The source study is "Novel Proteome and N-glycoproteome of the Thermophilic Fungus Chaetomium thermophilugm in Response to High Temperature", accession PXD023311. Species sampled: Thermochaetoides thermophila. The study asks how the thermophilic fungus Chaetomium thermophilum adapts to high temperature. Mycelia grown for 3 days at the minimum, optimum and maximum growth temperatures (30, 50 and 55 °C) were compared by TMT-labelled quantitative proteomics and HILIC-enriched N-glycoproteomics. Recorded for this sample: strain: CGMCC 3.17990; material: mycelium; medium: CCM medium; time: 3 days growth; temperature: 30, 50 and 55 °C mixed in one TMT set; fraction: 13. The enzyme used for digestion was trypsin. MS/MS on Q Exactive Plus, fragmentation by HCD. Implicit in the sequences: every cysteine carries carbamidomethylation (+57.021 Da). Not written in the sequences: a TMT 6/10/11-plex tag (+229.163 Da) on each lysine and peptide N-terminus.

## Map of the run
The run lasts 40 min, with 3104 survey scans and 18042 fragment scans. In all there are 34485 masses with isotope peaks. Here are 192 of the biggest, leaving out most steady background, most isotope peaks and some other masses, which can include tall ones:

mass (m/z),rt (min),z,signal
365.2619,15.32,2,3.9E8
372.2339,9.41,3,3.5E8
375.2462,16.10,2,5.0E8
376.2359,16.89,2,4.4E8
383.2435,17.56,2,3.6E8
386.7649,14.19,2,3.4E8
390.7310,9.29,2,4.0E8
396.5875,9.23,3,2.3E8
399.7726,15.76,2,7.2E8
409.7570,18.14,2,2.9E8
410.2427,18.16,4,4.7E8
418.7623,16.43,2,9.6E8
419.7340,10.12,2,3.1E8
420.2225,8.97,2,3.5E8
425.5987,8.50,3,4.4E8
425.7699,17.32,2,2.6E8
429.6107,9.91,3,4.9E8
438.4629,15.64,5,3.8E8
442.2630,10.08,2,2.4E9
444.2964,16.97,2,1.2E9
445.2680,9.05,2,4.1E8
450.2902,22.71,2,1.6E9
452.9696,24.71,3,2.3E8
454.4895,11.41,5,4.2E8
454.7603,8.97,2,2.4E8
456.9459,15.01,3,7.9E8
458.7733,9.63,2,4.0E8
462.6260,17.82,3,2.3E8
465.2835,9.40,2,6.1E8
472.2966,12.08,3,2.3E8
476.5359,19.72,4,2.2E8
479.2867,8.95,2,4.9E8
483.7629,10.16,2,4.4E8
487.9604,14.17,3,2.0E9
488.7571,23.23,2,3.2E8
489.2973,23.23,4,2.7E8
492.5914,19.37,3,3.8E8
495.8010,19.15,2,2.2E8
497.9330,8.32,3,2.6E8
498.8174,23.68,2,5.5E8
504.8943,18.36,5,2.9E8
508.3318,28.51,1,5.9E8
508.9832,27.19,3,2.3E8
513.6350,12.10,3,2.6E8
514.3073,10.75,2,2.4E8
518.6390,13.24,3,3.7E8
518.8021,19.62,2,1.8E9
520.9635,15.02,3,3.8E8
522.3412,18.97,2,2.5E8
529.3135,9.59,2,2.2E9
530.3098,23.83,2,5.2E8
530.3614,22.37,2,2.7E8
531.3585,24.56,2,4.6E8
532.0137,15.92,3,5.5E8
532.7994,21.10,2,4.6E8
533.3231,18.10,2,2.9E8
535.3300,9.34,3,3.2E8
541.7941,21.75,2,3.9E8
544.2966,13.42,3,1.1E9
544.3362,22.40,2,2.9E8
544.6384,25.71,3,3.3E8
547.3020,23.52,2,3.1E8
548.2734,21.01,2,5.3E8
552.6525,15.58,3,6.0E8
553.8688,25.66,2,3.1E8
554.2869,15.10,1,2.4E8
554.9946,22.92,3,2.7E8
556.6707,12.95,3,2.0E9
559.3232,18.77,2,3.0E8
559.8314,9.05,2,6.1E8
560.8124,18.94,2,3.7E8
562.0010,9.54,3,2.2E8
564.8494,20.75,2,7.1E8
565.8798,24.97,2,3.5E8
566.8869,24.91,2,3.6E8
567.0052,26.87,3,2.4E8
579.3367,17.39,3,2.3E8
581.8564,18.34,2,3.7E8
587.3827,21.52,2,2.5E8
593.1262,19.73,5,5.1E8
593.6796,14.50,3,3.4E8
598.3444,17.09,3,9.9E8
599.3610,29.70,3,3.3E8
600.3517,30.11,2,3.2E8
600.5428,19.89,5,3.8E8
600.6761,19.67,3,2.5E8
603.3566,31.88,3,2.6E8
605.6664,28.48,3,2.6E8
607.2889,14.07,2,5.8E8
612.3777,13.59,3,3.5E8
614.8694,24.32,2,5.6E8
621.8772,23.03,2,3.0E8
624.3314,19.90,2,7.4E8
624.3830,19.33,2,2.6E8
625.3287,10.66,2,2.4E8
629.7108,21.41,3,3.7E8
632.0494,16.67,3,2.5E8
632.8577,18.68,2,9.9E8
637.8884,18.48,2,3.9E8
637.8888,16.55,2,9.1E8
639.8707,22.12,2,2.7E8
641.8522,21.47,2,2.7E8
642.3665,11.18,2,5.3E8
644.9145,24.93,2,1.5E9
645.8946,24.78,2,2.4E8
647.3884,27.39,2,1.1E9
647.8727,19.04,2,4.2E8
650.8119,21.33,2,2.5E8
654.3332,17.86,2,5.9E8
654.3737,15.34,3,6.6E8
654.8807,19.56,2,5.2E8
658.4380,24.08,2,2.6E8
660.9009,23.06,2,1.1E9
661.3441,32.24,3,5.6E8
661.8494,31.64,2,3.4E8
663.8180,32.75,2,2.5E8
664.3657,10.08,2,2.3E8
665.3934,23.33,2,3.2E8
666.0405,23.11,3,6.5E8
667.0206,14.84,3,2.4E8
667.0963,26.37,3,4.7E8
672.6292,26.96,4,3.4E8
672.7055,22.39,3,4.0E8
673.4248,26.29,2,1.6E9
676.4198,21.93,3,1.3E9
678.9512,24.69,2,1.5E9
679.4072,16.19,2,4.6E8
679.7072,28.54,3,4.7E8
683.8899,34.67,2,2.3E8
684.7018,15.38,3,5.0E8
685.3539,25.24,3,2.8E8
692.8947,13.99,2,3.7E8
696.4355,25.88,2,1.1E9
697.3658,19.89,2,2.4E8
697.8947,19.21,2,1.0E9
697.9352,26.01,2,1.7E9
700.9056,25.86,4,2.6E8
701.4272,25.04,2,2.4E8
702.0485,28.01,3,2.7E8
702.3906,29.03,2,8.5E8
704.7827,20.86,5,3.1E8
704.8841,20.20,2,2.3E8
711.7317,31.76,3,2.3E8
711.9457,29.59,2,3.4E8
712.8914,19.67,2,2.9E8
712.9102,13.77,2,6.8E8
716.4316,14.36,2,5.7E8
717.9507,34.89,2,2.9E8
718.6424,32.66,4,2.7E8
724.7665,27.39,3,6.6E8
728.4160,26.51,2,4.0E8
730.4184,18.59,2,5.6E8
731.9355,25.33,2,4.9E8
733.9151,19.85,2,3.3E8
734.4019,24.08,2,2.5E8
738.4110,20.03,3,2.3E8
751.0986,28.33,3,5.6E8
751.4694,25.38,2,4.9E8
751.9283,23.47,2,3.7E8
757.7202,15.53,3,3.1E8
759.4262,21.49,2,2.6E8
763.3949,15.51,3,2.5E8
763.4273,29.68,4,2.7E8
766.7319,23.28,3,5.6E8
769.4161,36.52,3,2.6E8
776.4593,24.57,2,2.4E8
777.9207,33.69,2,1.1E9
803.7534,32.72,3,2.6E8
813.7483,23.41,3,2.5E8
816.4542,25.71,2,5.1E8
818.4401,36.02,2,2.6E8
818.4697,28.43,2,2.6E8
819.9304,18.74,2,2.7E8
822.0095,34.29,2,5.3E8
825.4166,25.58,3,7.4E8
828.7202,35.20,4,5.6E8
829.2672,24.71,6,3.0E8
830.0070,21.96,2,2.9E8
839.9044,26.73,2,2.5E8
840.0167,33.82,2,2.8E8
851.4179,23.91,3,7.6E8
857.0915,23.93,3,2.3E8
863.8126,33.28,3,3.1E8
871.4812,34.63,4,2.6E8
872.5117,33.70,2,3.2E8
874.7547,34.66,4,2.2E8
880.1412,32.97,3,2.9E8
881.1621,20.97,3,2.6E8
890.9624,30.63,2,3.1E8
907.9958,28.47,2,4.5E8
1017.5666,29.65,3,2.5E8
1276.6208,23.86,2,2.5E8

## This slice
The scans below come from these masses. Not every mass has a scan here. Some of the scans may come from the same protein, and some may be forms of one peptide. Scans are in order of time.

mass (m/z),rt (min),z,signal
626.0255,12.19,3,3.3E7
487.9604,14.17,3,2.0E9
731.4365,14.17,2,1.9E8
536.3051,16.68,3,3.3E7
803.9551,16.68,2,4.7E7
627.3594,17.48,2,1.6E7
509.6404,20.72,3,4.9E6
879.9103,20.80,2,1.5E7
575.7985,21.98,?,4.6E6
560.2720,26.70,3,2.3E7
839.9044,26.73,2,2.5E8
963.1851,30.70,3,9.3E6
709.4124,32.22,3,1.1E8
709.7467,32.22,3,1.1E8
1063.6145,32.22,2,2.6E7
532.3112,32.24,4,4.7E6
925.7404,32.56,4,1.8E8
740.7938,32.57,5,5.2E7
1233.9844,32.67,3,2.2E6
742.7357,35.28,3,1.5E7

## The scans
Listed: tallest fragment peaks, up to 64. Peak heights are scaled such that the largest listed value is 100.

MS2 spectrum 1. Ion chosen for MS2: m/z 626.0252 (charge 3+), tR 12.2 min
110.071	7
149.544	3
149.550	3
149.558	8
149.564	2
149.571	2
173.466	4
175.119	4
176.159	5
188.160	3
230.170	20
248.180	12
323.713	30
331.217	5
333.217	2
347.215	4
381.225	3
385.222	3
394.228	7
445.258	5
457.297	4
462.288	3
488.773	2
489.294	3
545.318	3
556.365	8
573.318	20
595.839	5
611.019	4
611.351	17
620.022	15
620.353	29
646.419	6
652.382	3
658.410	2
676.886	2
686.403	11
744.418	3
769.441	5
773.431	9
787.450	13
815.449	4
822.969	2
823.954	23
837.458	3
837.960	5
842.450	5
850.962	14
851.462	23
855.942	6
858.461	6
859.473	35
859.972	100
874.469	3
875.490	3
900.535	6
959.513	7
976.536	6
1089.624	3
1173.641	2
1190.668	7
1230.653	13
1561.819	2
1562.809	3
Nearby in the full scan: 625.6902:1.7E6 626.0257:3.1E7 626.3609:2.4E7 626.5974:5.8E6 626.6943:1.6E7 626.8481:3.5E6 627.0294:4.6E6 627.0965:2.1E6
Candidates: none found

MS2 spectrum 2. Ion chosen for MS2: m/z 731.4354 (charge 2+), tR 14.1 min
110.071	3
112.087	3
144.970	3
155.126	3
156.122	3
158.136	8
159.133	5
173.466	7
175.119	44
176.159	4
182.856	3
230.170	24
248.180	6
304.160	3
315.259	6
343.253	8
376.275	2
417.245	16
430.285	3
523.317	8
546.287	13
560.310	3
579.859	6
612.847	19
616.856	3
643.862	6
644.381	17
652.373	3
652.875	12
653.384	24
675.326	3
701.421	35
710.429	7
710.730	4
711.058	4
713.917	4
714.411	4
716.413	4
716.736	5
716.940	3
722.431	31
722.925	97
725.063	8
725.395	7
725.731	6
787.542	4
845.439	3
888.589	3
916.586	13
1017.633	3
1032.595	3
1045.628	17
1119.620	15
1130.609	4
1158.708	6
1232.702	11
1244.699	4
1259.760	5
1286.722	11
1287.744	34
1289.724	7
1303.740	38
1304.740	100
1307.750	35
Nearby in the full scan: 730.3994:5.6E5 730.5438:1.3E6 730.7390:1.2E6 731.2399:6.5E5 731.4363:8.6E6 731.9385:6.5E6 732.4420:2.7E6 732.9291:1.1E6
Candidates:
1. LSKEEIER	very strong
Source protein: Heat shock protein 70-like protein (CTHT_0007430, G0RYP6, Chaetomium thermophilum)
Ion assignments: 722.925: precursor-NH3^2, 175.119: y(1), 1287.744: b(7), 722.431: precursor-H2O^2, 230.170: whole tag, 644.381: b(7)^2, 1045.628: b(5), 417.245: y(3), 1119.620: y(7), 916.586: b(4), 546.287: y(4), 343.253: b(1), 523.317: b(5)^2, 1158.708: b(6), 579.859: b(6)^2, 315.259: a(1), 1259.760: a(7), 787.542: b(3), 888.589: a(4), 304.160: y(2), 1017.633: a(5), 560.310: y(7)^2, 1032.595: y(6), 112.087: imm R-NH3, 675.326: y(5), 430.285: b(2)

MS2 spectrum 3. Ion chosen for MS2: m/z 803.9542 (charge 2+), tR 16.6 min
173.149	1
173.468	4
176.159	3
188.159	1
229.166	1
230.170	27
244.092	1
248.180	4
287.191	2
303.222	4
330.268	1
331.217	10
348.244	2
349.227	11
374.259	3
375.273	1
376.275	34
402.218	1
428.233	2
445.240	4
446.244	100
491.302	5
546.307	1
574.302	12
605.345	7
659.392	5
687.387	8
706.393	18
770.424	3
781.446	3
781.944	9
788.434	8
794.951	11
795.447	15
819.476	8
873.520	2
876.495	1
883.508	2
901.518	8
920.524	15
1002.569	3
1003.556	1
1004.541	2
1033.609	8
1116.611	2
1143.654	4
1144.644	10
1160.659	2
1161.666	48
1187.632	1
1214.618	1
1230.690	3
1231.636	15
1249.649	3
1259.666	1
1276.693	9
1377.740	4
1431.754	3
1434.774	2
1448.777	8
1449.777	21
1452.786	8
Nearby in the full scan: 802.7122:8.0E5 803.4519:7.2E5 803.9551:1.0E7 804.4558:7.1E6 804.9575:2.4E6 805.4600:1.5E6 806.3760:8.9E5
Candidates:
1. TN[Deamidated]QITITNDK	very strong
Source protein: Heat shock protein 70-like protein (CTHT_0007430, G0RYP6, Chaetomium thermophilum)
Ion assignments: 446.244: b(2), 1161.666: y(8), 376.275: y(1), 230.170: whole tag, 706.393: y(4), 920.524: y(6), 1231.636: b(9), 795.447: precursor-NH3^2, 574.302: b(3), 794.951: precursor-H2O^2, 1144.644: y(8)-NH3, 331.217: b(1), 1276.693: y(9), 788.434: b(5), 819.476: y(5), 687.387: b(4), 1033.609: y(7), 901.518: b(6), 605.345: y(3), 491.302: y(2), 659.392: a(4), 1143.654: y(8)-H2O, 303.222: a(1), 1002.569: b(7), 770.424: b(5)-H2O, 428.233: b(2)-H2O, 1116.611: b(8), 873.520: a(6), 883.508: b(6)-H2O, 1259.666: y(9)-NH3, 1214.618: b(9)-NH3, 244.092: N[Deamidated]Q internal, 546.307: a(3)

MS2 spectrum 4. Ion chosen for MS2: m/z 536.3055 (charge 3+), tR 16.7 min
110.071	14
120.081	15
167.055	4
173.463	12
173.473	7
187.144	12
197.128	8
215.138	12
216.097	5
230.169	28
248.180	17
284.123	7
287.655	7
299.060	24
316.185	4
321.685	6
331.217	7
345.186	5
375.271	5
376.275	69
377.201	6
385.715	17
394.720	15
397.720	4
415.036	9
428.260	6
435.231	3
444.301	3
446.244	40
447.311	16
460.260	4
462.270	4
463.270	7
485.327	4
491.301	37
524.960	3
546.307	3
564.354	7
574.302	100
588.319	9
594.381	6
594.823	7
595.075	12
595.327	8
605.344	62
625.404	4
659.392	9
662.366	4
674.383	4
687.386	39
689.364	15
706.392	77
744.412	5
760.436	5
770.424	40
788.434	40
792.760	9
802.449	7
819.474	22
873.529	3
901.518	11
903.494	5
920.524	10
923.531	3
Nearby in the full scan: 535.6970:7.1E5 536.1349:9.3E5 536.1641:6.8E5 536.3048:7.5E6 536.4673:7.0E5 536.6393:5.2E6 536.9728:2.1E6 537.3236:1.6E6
The same neutral mass as scan 3, at another charge and at about the same time. Recurring here: scan 3's b(5), b(6), y(1), y(2), y(3), y(4), y(5) and y(6).
Candidates:
1. TN[Deamidated]QITITNDK	very strong
Source protein: Heat shock protein 70-like protein (CTHT_0007430, G0RYP6, Chaetomium thermophilum)
Ion assignments: 574.302: b(3), 706.392: y(4), 376.275: y(1), 605.344: y(3), 446.244: b(2), 770.424: b(5)-H2O, 788.434: b(5), 687.386: b(4), 491.301: y(2), 230.169: whole tag, 819.474: y(5), 689.364: y(4)-NH3, 187.144: IT-CO internal, 215.138: IT internal, 901.518: b(6), 920.524: y(6), 659.392: a(4), 588.319: y(3)-NH3, 197.128: IT-H2O internal, 331.217: b(1), 802.449: y(5)-NH3, 216.097: TN internal, 760.436: a(5), 903.494: y(6)-NH3, 345.186: y(4)-NH3^2, 316.185: TIT internal, 546.307: a(3)

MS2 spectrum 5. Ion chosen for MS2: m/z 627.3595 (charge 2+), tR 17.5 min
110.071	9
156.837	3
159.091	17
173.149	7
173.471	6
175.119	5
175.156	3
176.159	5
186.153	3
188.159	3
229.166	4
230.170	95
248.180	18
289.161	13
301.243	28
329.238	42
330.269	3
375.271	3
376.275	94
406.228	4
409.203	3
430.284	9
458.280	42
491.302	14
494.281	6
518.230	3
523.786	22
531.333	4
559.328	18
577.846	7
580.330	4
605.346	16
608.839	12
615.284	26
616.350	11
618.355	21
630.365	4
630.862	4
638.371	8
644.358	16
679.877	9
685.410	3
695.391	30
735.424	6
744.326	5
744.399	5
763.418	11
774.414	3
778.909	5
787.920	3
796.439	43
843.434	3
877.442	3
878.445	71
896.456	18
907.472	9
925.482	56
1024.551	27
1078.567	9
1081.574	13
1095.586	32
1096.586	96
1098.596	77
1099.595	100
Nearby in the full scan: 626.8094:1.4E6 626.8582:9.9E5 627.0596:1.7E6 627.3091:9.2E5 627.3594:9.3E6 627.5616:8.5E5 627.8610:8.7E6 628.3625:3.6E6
Candidates:
1. VETGFDK	very strong
Source protein: Gamma-glutamyltranspeptidase-like protein (CTHT_0004630, G0RXX5, Chaetomium thermophilum)
Ion assignments: 230.170: whole tag, 376.275: y(1), 878.445: b(6), 925.482: y(6), 796.439: y(5), 329.238: b(1), 458.280: b(2), 695.391: y(4), 301.243: a(1), 618.355: precursor-H2O^2, 559.328: b(3), 491.302: y(2), 763.418: b(5), 616.350: b(4), 430.284: a(2), 907.472: y(6)-H2O, 638.371: y(3), 735.424: a(5), 531.333: a(3)

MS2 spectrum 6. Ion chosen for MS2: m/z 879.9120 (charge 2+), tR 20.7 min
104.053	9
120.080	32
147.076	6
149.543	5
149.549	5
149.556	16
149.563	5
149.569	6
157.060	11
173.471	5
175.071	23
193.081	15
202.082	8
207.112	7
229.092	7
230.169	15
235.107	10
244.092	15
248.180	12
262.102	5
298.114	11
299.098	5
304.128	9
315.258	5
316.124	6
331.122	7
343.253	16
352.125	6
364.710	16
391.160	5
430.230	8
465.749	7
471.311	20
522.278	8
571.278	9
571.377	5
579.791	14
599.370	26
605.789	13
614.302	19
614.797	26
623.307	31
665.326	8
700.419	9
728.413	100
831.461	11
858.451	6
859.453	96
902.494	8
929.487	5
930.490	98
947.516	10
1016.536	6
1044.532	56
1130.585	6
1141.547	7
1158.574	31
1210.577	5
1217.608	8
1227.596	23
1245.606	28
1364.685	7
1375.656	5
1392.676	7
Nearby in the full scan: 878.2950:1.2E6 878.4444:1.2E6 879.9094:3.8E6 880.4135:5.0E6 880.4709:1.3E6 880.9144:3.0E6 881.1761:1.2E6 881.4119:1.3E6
Candidates:
1. IQQEMANNSFSSSS	very strong
Source protein: Mitochondrial import inner membrane translocase subunit (CTHT_0023740, G0S516, Chaetomium thermophilum)
Ion assignments: 728.413: b(4), 930.490: b(6), 859.453: b(5), 1044.532: b(7), 120.080: imm F, 1158.574: b(8), 1245.606: b(9), 599.370: b(3), 1227.596: b(9)-H2O, 175.071: y(2)-H2O, 471.311: b(2), 343.253: b(1), 230.169: whole tag, 193.081: y(2), 298.114: NNS-H2O internal, 831.461: a(5), 235.107: SF internal, 700.419: a(4), 104.053: imm M, 1217.608: a(9), 202.082: NS internal, 902.494: a(6), 229.092: NN internal, 207.112: SF-CO internal, 1141.547: b(8)-NH3, 1392.676: b(10), 1364.685: a(10), 316.124: NNS internal, 1016.536: a(7), 1130.585: a(8), 1375.656: b(10)-NH3, 262.102: y(3)-H2O, 571.377: a(3), 315.258: a(1)

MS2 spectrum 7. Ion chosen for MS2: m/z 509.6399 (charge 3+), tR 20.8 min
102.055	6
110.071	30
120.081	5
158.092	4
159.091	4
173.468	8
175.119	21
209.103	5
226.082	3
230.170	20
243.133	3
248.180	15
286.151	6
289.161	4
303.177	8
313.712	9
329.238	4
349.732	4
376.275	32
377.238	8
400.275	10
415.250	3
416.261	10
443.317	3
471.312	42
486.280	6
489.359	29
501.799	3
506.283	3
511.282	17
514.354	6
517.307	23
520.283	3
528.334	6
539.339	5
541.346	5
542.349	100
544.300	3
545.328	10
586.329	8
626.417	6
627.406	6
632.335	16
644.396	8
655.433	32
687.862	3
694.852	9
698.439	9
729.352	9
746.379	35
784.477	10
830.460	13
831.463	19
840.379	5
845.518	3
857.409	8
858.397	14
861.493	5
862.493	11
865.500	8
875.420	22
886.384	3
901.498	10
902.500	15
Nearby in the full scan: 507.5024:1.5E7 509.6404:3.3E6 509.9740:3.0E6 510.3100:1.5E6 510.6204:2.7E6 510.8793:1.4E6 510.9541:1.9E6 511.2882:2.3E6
Candidates:
1. FPAVADAHIK	very strong
Source protein: MICOS complex subunit (CTHT_0053080, G0SDV0, Chaetomium thermophilum)
Ion assignments: 376.275: y(1), 110.071: imm H, 489.359: y(2), 230.170: whole tag, 830.460: b(6), 545.328: b(3), 901.498: b(7), 313.712: y(3)^2, 377.238: b(1), 644.396: b(4), 865.500: y(6)-H2O, 626.417: y(3), 120.081: imm F

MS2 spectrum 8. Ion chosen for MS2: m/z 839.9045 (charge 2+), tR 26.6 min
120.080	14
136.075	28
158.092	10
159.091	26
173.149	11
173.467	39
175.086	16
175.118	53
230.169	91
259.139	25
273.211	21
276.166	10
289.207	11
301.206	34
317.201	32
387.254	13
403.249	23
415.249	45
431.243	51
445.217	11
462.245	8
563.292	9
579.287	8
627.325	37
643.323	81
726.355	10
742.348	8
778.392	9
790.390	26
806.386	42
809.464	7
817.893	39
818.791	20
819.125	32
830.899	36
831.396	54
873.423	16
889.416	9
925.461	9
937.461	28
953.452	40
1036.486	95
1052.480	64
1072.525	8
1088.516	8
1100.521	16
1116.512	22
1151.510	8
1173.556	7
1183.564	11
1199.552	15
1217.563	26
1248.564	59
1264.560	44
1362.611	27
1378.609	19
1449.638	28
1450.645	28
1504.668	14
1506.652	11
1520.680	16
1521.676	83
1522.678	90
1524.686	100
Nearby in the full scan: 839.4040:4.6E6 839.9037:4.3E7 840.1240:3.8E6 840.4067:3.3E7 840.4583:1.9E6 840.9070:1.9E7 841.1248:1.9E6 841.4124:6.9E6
Candidates:
1. SNPDYFYTWTR	very strong
Source protein: Glucoamylase (CTHT_0020730, G0S3E5, Chaetomium thermophilum)
Ion assignments: 1036.486: y(7), 230.169: whole tag, 643.323: b(4), 1248.564: y(9), 831.396: precursor-NH3^2, 175.118: y(1), 431.243: b(2), 806.386: b(5), 953.452: b(6), 830.899: precursor-H2O^2, 317.201: b(1), 136.075: imm Y, 1362.611: y(10), 1217.563: b(8), 159.091: imm W, 259.139: y(2)-NH3, 403.249: a(2), 1116.512: b(7), 873.423: y(6), 1199.552: b(8)-H2O, 120.080: imm F, 289.207: a(1), 445.217: y(3)-NH3, 276.166: y(2), 158.092: y(1)-NH3, 726.355: y(5), 563.292: y(4), 925.461: a(6), 778.392: a(5), 1151.510: y(8), 462.245: y(3), 1088.516: a(7)

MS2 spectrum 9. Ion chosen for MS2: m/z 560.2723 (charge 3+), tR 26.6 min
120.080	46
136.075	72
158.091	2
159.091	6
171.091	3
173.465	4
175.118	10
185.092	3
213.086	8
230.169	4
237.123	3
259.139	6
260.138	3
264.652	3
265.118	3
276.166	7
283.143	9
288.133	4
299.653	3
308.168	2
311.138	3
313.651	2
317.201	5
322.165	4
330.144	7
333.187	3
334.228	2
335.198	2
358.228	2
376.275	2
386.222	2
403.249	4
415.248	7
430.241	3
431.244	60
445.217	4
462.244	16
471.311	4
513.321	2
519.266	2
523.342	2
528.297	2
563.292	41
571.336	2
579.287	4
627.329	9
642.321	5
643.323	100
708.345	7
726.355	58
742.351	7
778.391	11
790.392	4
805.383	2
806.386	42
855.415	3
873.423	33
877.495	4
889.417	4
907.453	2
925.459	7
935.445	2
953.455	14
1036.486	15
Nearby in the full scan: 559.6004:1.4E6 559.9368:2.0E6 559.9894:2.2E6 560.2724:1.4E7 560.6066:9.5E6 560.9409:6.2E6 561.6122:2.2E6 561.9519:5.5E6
The same neutral mass as scan 8, at another charge and at about the same time. Shared peaks include that scan's b(6), y(1), y(2), y(3), y(4), y(5), y(6) and y(7).
Candidates:
1. SNPDYFYTWTR	very strong
Source protein: Glucoamylase (CTHT_0020730, G0S3E5, Chaetomium thermophilum)
Ion assignments: 643.323: b(4), 136.075: imm Y, 431.244: b(2), 726.355: y(5), 120.080: imm F, 806.386: b(5), 563.292: y(4), 873.423: y(6), 462.244: y(3), 1036.486: y(7), 953.455: b(6), 778.391: a(5), 175.118: y(1), 283.143: YF-CO internal, 213.086: PD internal, 925.459: a(6), 276.166: y(2), 708.345: y(5)-H2O, 259.139: y(2)-NH3, 159.091: imm W, 317.201: b(1), 403.249: a(2), 230.169: whole tag, 288.133: TW internal, 445.217: y(3)-NH3, 237.123: YT-CO internal, 260.138: TW-CO internal, 185.092: PD-CO internal, 311.138: YF internal, 855.415: y(6)-H2O, 265.118: YT internal, 935.445: b(6)-H2O, 528.297: b(3), 158.091: y(1)-NH3

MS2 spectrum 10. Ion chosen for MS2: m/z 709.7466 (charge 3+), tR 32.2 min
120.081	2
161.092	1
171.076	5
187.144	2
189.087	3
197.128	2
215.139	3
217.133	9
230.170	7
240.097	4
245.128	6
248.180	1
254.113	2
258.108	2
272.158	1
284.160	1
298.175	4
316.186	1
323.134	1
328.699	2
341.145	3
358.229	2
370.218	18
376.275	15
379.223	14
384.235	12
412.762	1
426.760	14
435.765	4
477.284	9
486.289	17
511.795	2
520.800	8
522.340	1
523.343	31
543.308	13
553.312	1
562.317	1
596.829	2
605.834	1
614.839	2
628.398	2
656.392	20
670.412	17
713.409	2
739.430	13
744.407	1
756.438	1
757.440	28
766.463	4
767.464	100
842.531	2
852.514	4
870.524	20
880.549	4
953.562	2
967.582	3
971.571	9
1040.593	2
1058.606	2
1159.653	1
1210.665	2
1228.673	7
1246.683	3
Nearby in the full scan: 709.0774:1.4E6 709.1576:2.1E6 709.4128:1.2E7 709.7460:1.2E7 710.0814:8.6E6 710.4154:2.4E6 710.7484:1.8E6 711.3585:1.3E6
Candidates:
1. QGQITITSTSLPFFK selected as M+1	very strong
Source protein: Glucoamylase (CTHT_0020730, G0S3E5, Chaetomium thermophilum)
Ion assignments: 767.464: y(4), 523.343: y(2), 757.440: b(5), 870.524: b(6), 656.392: b(4), 670.412: y(3), 376.275: y(1), 739.430: b(5)-H2O, 543.308: b(3), 384.235: y(4)^2, 217.133: PF-CO internal, 971.571: b(7), 1228.673: b(10)-H2O, 230.170: whole tag, 245.128: PF internal, 171.076: TS-H2O internal, 880.549: y(5), 298.175: SLP internal, 852.514: b(6)-H2O, 189.087: TS internal, 967.582: y(6), 215.139: IT internal, 1246.683: b(10), 120.081: imm F, 628.398: a(4), 197.128: IT-H2O internal, 842.531: a(6), 1058.606: b(8), 187.144: IT-CO internal, 1040.593: b(8)-H2O, 358.229: b(1), 953.562: b(7)-H2O, 316.186: TIT internal, 161.092: TS-CO internal, 1159.653: b(9)

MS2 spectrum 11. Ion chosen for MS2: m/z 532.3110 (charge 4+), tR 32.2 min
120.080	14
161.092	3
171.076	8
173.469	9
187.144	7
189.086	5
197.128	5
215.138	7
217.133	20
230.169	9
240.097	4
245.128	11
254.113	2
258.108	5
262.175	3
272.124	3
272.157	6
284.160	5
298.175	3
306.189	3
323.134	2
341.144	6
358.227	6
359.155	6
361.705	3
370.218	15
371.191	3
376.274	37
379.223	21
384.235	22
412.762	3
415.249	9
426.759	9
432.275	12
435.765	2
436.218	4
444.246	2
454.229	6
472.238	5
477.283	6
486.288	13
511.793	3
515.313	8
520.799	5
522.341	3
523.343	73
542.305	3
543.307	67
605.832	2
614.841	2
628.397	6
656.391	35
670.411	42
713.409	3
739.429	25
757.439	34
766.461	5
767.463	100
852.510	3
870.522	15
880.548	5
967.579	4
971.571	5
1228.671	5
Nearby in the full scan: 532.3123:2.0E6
Candidates:
1. QGQITITSTSLPFFK	very strong
Source protein: Glucoamylase (CTHT_0020730, G0S3E5, Chaetomium thermophilum)
Ion assignments: 767.463: y(4), 523.343: y(2), 543.307: b(3), 670.411: y(3), 376.274: y(1), 656.391: b(4), 757.439: b(5), 739.429: b(5)-H2O, 384.235: y(4)^2, 217.133: PF-CO internal, 870.522: b(6), 120.080: imm F, 245.128: PF internal, 415.249: b(2), 230.169: whole tag, 515.313: a(3), 171.076: TS-H2O internal, 215.138: IT internal, 187.144: IT-CO internal, 628.397: a(4), 358.227: b(1), 971.571: b(7), 189.086: TS internal, 1228.671: b(10)-H2O, 197.128: IT-H2O internal, 880.548: y(5), 967.579: y(6), 852.510: b(6)-H2O, 262.175: y(2)^2, 298.175: SLP internal, 161.092: TS-CO internal

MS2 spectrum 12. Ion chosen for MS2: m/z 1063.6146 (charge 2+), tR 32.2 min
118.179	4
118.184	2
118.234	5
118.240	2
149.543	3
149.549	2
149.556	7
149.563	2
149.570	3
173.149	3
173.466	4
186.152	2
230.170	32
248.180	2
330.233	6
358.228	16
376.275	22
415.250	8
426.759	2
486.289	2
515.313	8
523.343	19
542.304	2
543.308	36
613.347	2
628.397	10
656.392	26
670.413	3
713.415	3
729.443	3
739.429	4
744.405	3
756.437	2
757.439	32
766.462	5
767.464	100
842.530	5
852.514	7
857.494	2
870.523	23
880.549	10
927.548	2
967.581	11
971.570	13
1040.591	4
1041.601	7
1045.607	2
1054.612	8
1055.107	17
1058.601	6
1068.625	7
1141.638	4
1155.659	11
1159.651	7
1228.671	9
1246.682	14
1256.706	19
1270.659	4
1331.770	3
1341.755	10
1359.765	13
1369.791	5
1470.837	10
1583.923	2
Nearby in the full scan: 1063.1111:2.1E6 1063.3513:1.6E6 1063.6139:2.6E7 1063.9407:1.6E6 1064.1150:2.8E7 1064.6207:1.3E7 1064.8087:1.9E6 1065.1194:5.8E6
The same neutral mass as scan 11, at another charge and at about the same time. The peaks in common include that scan's b(6), b(7), y(1), y(2), y(3), y(4), y(5) and y(6).
Candidates:
1. QGQITITSTSLPFFK	very strong
Source protein: Glucoamylase (CTHT_0020730, G0S3E5, Chaetomium thermophilum)
Ion assignments: 767.464: y(4), 543.308: b(3), 757.439: b(5), 230.170: whole tag, 656.392: b(4), 870.523: b(6), 376.275: y(1), 523.343: y(2), 1256.706: y(9), 1055.107: precursor-NH3^2, 358.228: b(1), 1246.682: b(10), 971.570: b(7), 1359.765: b(11), 1155.659: y(8), 967.581: y(6), 880.549: y(5), 1341.755: b(11)-H2O, 628.397: a(4), 1470.837: y(11), 1228.671: b(10)-H2O, 515.313: a(3), 415.250: b(2), 1054.612: precursor-H2O^2, 852.514: b(6)-H2O, 1159.651: b(9), 1068.625: y(7), 330.233: a(1), 1058.601: b(8), 1369.791: y(10), 842.530: a(6), 739.429: b(5)-H2O, 1040.591: b(8)-H2O, 1141.638: b(9)-H2O, 1331.770: a(11), 670.413: y(3), 729.443: a(5), 1583.923: y(12)

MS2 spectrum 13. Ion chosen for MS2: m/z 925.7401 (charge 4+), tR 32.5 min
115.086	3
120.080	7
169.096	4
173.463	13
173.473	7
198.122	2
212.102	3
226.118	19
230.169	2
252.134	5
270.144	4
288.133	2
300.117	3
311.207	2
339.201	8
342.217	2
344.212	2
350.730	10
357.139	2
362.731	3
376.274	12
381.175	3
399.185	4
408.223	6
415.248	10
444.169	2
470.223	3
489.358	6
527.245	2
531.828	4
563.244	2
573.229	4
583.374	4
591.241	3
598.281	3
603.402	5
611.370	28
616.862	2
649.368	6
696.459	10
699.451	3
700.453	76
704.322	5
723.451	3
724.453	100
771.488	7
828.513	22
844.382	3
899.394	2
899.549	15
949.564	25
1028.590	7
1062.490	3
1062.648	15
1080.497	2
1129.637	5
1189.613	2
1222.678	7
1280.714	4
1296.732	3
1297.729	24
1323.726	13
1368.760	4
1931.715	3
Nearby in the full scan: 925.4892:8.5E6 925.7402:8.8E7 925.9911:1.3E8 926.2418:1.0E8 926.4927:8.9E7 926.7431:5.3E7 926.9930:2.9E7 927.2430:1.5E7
Candidates:
1. NAPVLPQICTPSDGSFIGTFAPATEAGAPNIK	very strong
Source protein: Glucoamylase (CTHT_0020730, G0S3E5, Chaetomium thermophilum)
Ion assignments: 724.453: b(5), 700.453: y(4), 611.370: b(4), 949.564: b(7), 1297.729: y(11), 828.513: y(6), 226.118: PQ internal, 899.549: y(7), 1062.648: b(8), 1323.726: b(10), 376.274: y(1), 350.730: y(4)^2, 696.459: a(5), 415.248: b(2), 339.201: LPQ internal, 771.488: y(5), 1028.590: y(8), 120.080: imm F, 1222.678: b(9), 489.358: y(2), 649.368: y(11)^2, 1129.637: y(9), 603.402: y(3), 252.134: PAT-H2O internal, 1368.760: y(12), 169.096: AP internal, 270.144: PAT internal, 399.185: PATE internal, 583.374: a(4), 212.102: PN internal, 470.223: PATEA internal, 591.241: PSDGSF internal, 300.117: PSD internal, 230.169: whole tag, 198.122: PQ-CO internal, 342.217: y(4)-NH3^2, 357.139: PSDG internal, 444.169: PSDGS internal, 527.245: PATEAG internal, 344.212: b(1)

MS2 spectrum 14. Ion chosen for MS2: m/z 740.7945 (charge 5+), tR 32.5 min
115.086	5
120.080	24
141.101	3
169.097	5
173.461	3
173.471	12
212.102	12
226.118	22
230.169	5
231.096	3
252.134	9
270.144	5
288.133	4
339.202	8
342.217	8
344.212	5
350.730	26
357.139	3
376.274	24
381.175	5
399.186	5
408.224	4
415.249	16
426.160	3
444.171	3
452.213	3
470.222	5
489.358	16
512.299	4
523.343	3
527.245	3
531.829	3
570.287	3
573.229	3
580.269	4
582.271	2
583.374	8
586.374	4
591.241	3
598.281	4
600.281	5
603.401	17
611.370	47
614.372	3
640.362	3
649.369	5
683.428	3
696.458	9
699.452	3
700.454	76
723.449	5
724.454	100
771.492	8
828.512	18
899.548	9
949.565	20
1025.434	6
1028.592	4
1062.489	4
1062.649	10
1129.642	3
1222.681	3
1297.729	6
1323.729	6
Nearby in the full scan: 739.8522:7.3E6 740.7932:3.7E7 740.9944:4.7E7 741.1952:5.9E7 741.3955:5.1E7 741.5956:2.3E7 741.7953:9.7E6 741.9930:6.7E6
The same neutral mass as scan 13, in a different charge state and at about the same time. The peaks in common include that scan's y(4)^2, y(5), y(6), y(7), y(8), y(9), y(11) and y(11)^2.
Candidates:
1. NAPVLPQICTPSDGSFIGTFAPATEAGAPNIK	very strong
Source protein: Glucoamylase (CTHT_0020730, G0S3E5, Chaetomium thermophilum)
Ion assignments: 724.454: b(5), 700.454: y(4), 611.370: b(4), 350.730: y(4)^2, 376.274: y(1), 120.080: imm F, 226.118: PQ internal, 949.565: b(7), 828.512: y(6), 603.401: y(3), 489.358: y(2), 415.249: b(2), 212.102: PN internal, 1062.649: b(8), 696.458: a(5), 899.548: y(7), 252.134: PAT-H2O internal, 771.492: y(5), 342.217: y(4)-NH3^2, 339.202: LPQ internal, 583.374: a(4), 1297.729: y(11), 1323.729: b(10), 600.281: PQICT internal, 169.097: AP internal, 270.144: PAT internal, 649.369: y(11)^2, 399.186: PATE internal, 470.222: PATEA internal, 344.212: b(1), 230.169: whole tag, 1028.592: y(8), 586.374: y(3)-NH3, 512.299: b(3), 1222.681: b(9), 527.245: PATEAG internal, 141.101: AP-CO internal, 591.241: PSDGSF internal, 231.096: TE internal, 357.139: PSDG internal, 1129.642: y(9), 444.171: PSDGS internal, 683.428: y(4)-NH3, 640.362: y(11)-H2O^2

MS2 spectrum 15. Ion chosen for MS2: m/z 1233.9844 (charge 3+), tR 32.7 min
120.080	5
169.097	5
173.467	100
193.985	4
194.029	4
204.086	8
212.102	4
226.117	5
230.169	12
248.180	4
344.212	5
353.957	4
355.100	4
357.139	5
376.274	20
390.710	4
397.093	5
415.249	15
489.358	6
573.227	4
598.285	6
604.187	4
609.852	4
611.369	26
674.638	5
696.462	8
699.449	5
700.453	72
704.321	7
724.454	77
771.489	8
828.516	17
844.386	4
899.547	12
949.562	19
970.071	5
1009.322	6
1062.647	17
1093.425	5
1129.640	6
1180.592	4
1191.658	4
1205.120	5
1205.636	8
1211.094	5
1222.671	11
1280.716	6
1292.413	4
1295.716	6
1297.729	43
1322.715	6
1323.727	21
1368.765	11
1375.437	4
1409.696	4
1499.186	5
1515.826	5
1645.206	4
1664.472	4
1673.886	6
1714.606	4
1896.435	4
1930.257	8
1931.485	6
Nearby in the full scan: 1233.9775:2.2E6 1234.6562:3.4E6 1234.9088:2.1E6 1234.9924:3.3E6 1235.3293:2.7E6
The same neutral mass as scan 13, at another charge and at about the same time. Shared peaks include scan 13's y(2), y(4), y(5), y(6), y(7), y(9), y(11) and y(12).
Candidates:
1. NAPVLPQICTPSDGSFIGTFAPATEAGAPNIK	very strong
Source protein: Glucoamylase (CTHT_0020730, G0S3E5, Chaetomium thermophilum)
Ion assignments: 724.454: b(5), 700.453: y(4), 1297.729: y(11), 611.369: b(4), 1323.727: b(10), 376.274: y(1), 949.562: b(7), 1062.647: b(8), 828.516: y(6), 415.249: b(2), 899.547: y(7), 230.169: whole tag, 1368.765: y(12), 1222.671: b(9), 696.462: a(5), 771.489: y(5), 489.358: y(2), 1129.640: y(9), 1673.886: y(15), 169.097: AP internal, 344.212: b(1), 120.080: imm F, 1515.826: y(13), 226.117: PQ internal, 357.139: PSDG internal, 212.102: PN internal, 1180.592: y(22)-NH3^2

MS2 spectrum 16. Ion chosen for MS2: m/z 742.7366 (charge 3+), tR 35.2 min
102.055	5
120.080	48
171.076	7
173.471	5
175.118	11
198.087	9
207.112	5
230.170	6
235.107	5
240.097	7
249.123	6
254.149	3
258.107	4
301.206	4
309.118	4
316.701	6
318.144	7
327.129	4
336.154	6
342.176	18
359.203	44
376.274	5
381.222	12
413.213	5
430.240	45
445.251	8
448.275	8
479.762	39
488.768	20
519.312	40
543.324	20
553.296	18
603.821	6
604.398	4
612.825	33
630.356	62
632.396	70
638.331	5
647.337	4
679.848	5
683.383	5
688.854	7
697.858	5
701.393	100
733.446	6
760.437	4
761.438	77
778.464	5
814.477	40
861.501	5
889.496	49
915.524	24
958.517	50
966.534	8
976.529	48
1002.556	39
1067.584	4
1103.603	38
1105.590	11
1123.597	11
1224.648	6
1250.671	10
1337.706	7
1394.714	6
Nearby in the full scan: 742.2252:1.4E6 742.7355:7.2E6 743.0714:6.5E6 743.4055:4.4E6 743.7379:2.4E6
Candidates:
1. AFALEQSFTSTLASLAPSR	very strong
Source protein: MICOS complex subunit (CTHT_0053080, G0SDV0, Chaetomium thermophilum)
Ion assignments: 701.393: y(7), 761.438: b(5), 632.396: b(4), 630.356: y(6), 958.517: b(7)-H2O, 889.496: b(6), 976.529: b(7), 120.080: imm F, 430.240: y(4), 359.203: y(3), 814.477: y(8), 519.312: b(3), 1002.556: y(10), 1103.603: y(11), 915.524: y(9), 543.324: y(5), 342.176: y(3)-NH3, 1105.590: b(8)-H2O, 1123.597: b(8), 175.118: y(1), 1250.671: y(12), 448.275: b(2), 240.097: EQ-H2O internal, 1337.706: y(13), 318.144: SFT-H2O internal, 1224.648: b(9), 336.154: SFT internal, 230.170: whole tag, 1394.714: b(11)-H2O, 733.446: a(5), 249.123: FT internal, 413.213: y(4)-NH3, 861.501: a(6), 102.055: imm E, 207.112: y(4)-NH3^2, 683.383: y(7)-H2O, 235.107: SF internal, 258.107: EQ internal, 301.206: b(1), 604.398: a(4)

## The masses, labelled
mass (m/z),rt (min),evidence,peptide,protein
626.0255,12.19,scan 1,unknown,-
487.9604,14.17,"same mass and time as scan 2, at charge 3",LSKEEIER,Heat shock protein 70-like protein (G0RYP6)
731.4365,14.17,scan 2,LSKEEIER,Heat shock protein 70-like protein (G0RYP6)
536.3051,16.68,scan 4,TN[Deamidated]QITITNDK,Heat shock protein 70-like protein (G0RYP6)
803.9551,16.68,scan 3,TN[Deamidated]QITITNDK,Heat shock protein 70-like protein (G0RYP6)
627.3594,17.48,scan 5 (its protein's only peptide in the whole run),VETGFDK,Gamma-glutamyltranspeptidase-like protein (G0RXX5) (rests on one peptide)
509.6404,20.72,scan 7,FPAVADAHIK,MICOS complex subunit (G0SDV0)
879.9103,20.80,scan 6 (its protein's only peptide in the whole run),IQQEMANNSFSSSS,Mitochondrial import inner membrane translocase subunit (G0S516) (rests on one peptide)
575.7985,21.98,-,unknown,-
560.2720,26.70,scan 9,SNPDYFYTWTR,Glucoamylase (G0S3E5)
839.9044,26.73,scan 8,SNPDYFYTWTR,Glucoamylase (G0S3E5)
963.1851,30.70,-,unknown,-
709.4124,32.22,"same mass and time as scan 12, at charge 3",QGQITITSTSLPFFK,Glucoamylase (G0S3E5)
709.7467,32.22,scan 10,QGQITITSTSLPFFK selected as M+1,Glucoamylase (G0S3E5)
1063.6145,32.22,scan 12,QGQITITSTSLPFFK,Glucoamylase (G0S3E5)
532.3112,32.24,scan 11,QGQITITSTSLPFFK,Glucoamylase (G0S3E5)
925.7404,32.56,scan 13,NAPVLPQICTPSDGSFIGTFAPATEAGAPNIK,Glucoamylase (G0S3E5)
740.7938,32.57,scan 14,NAPVLPQICTPSDGSFIGTFAPATEAGAPNIK,Glucoamylase (G0S3E5)
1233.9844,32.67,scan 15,NAPVLPQICTPSDGSFIGTFAPATEAGAPNIK,Glucoamylase (G0S3E5)
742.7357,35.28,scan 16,AFALEQSFTSTLASLAPSR,MICOS complex subunit (G0SDV0)

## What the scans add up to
- Scans 2, 3 and 4: 2 peptides of Heat shock protein 70-like protein (CTHT_0007430, G0RYP6, Chaetomium thermophilum). These scans cover residues 497-506 and 509-516 of its 649 residues.
- Scans 7 and 16: 2 peptides of MICOS complex subunit (CTHT_0053080, G0SDV0, Chaetomium thermophilum). These scans cover residues 129-147 and 213-222 of its 264 residues.
- Scans 8, 9, 10, 11, 12, 13, 14 and 15: 3 peptides of Glucoamylase (CTHT_0020730, G0S3E5, Chaetomium thermophilum). These scans cover residues 101-111, 402-416 and 508-539 of its 663 residues.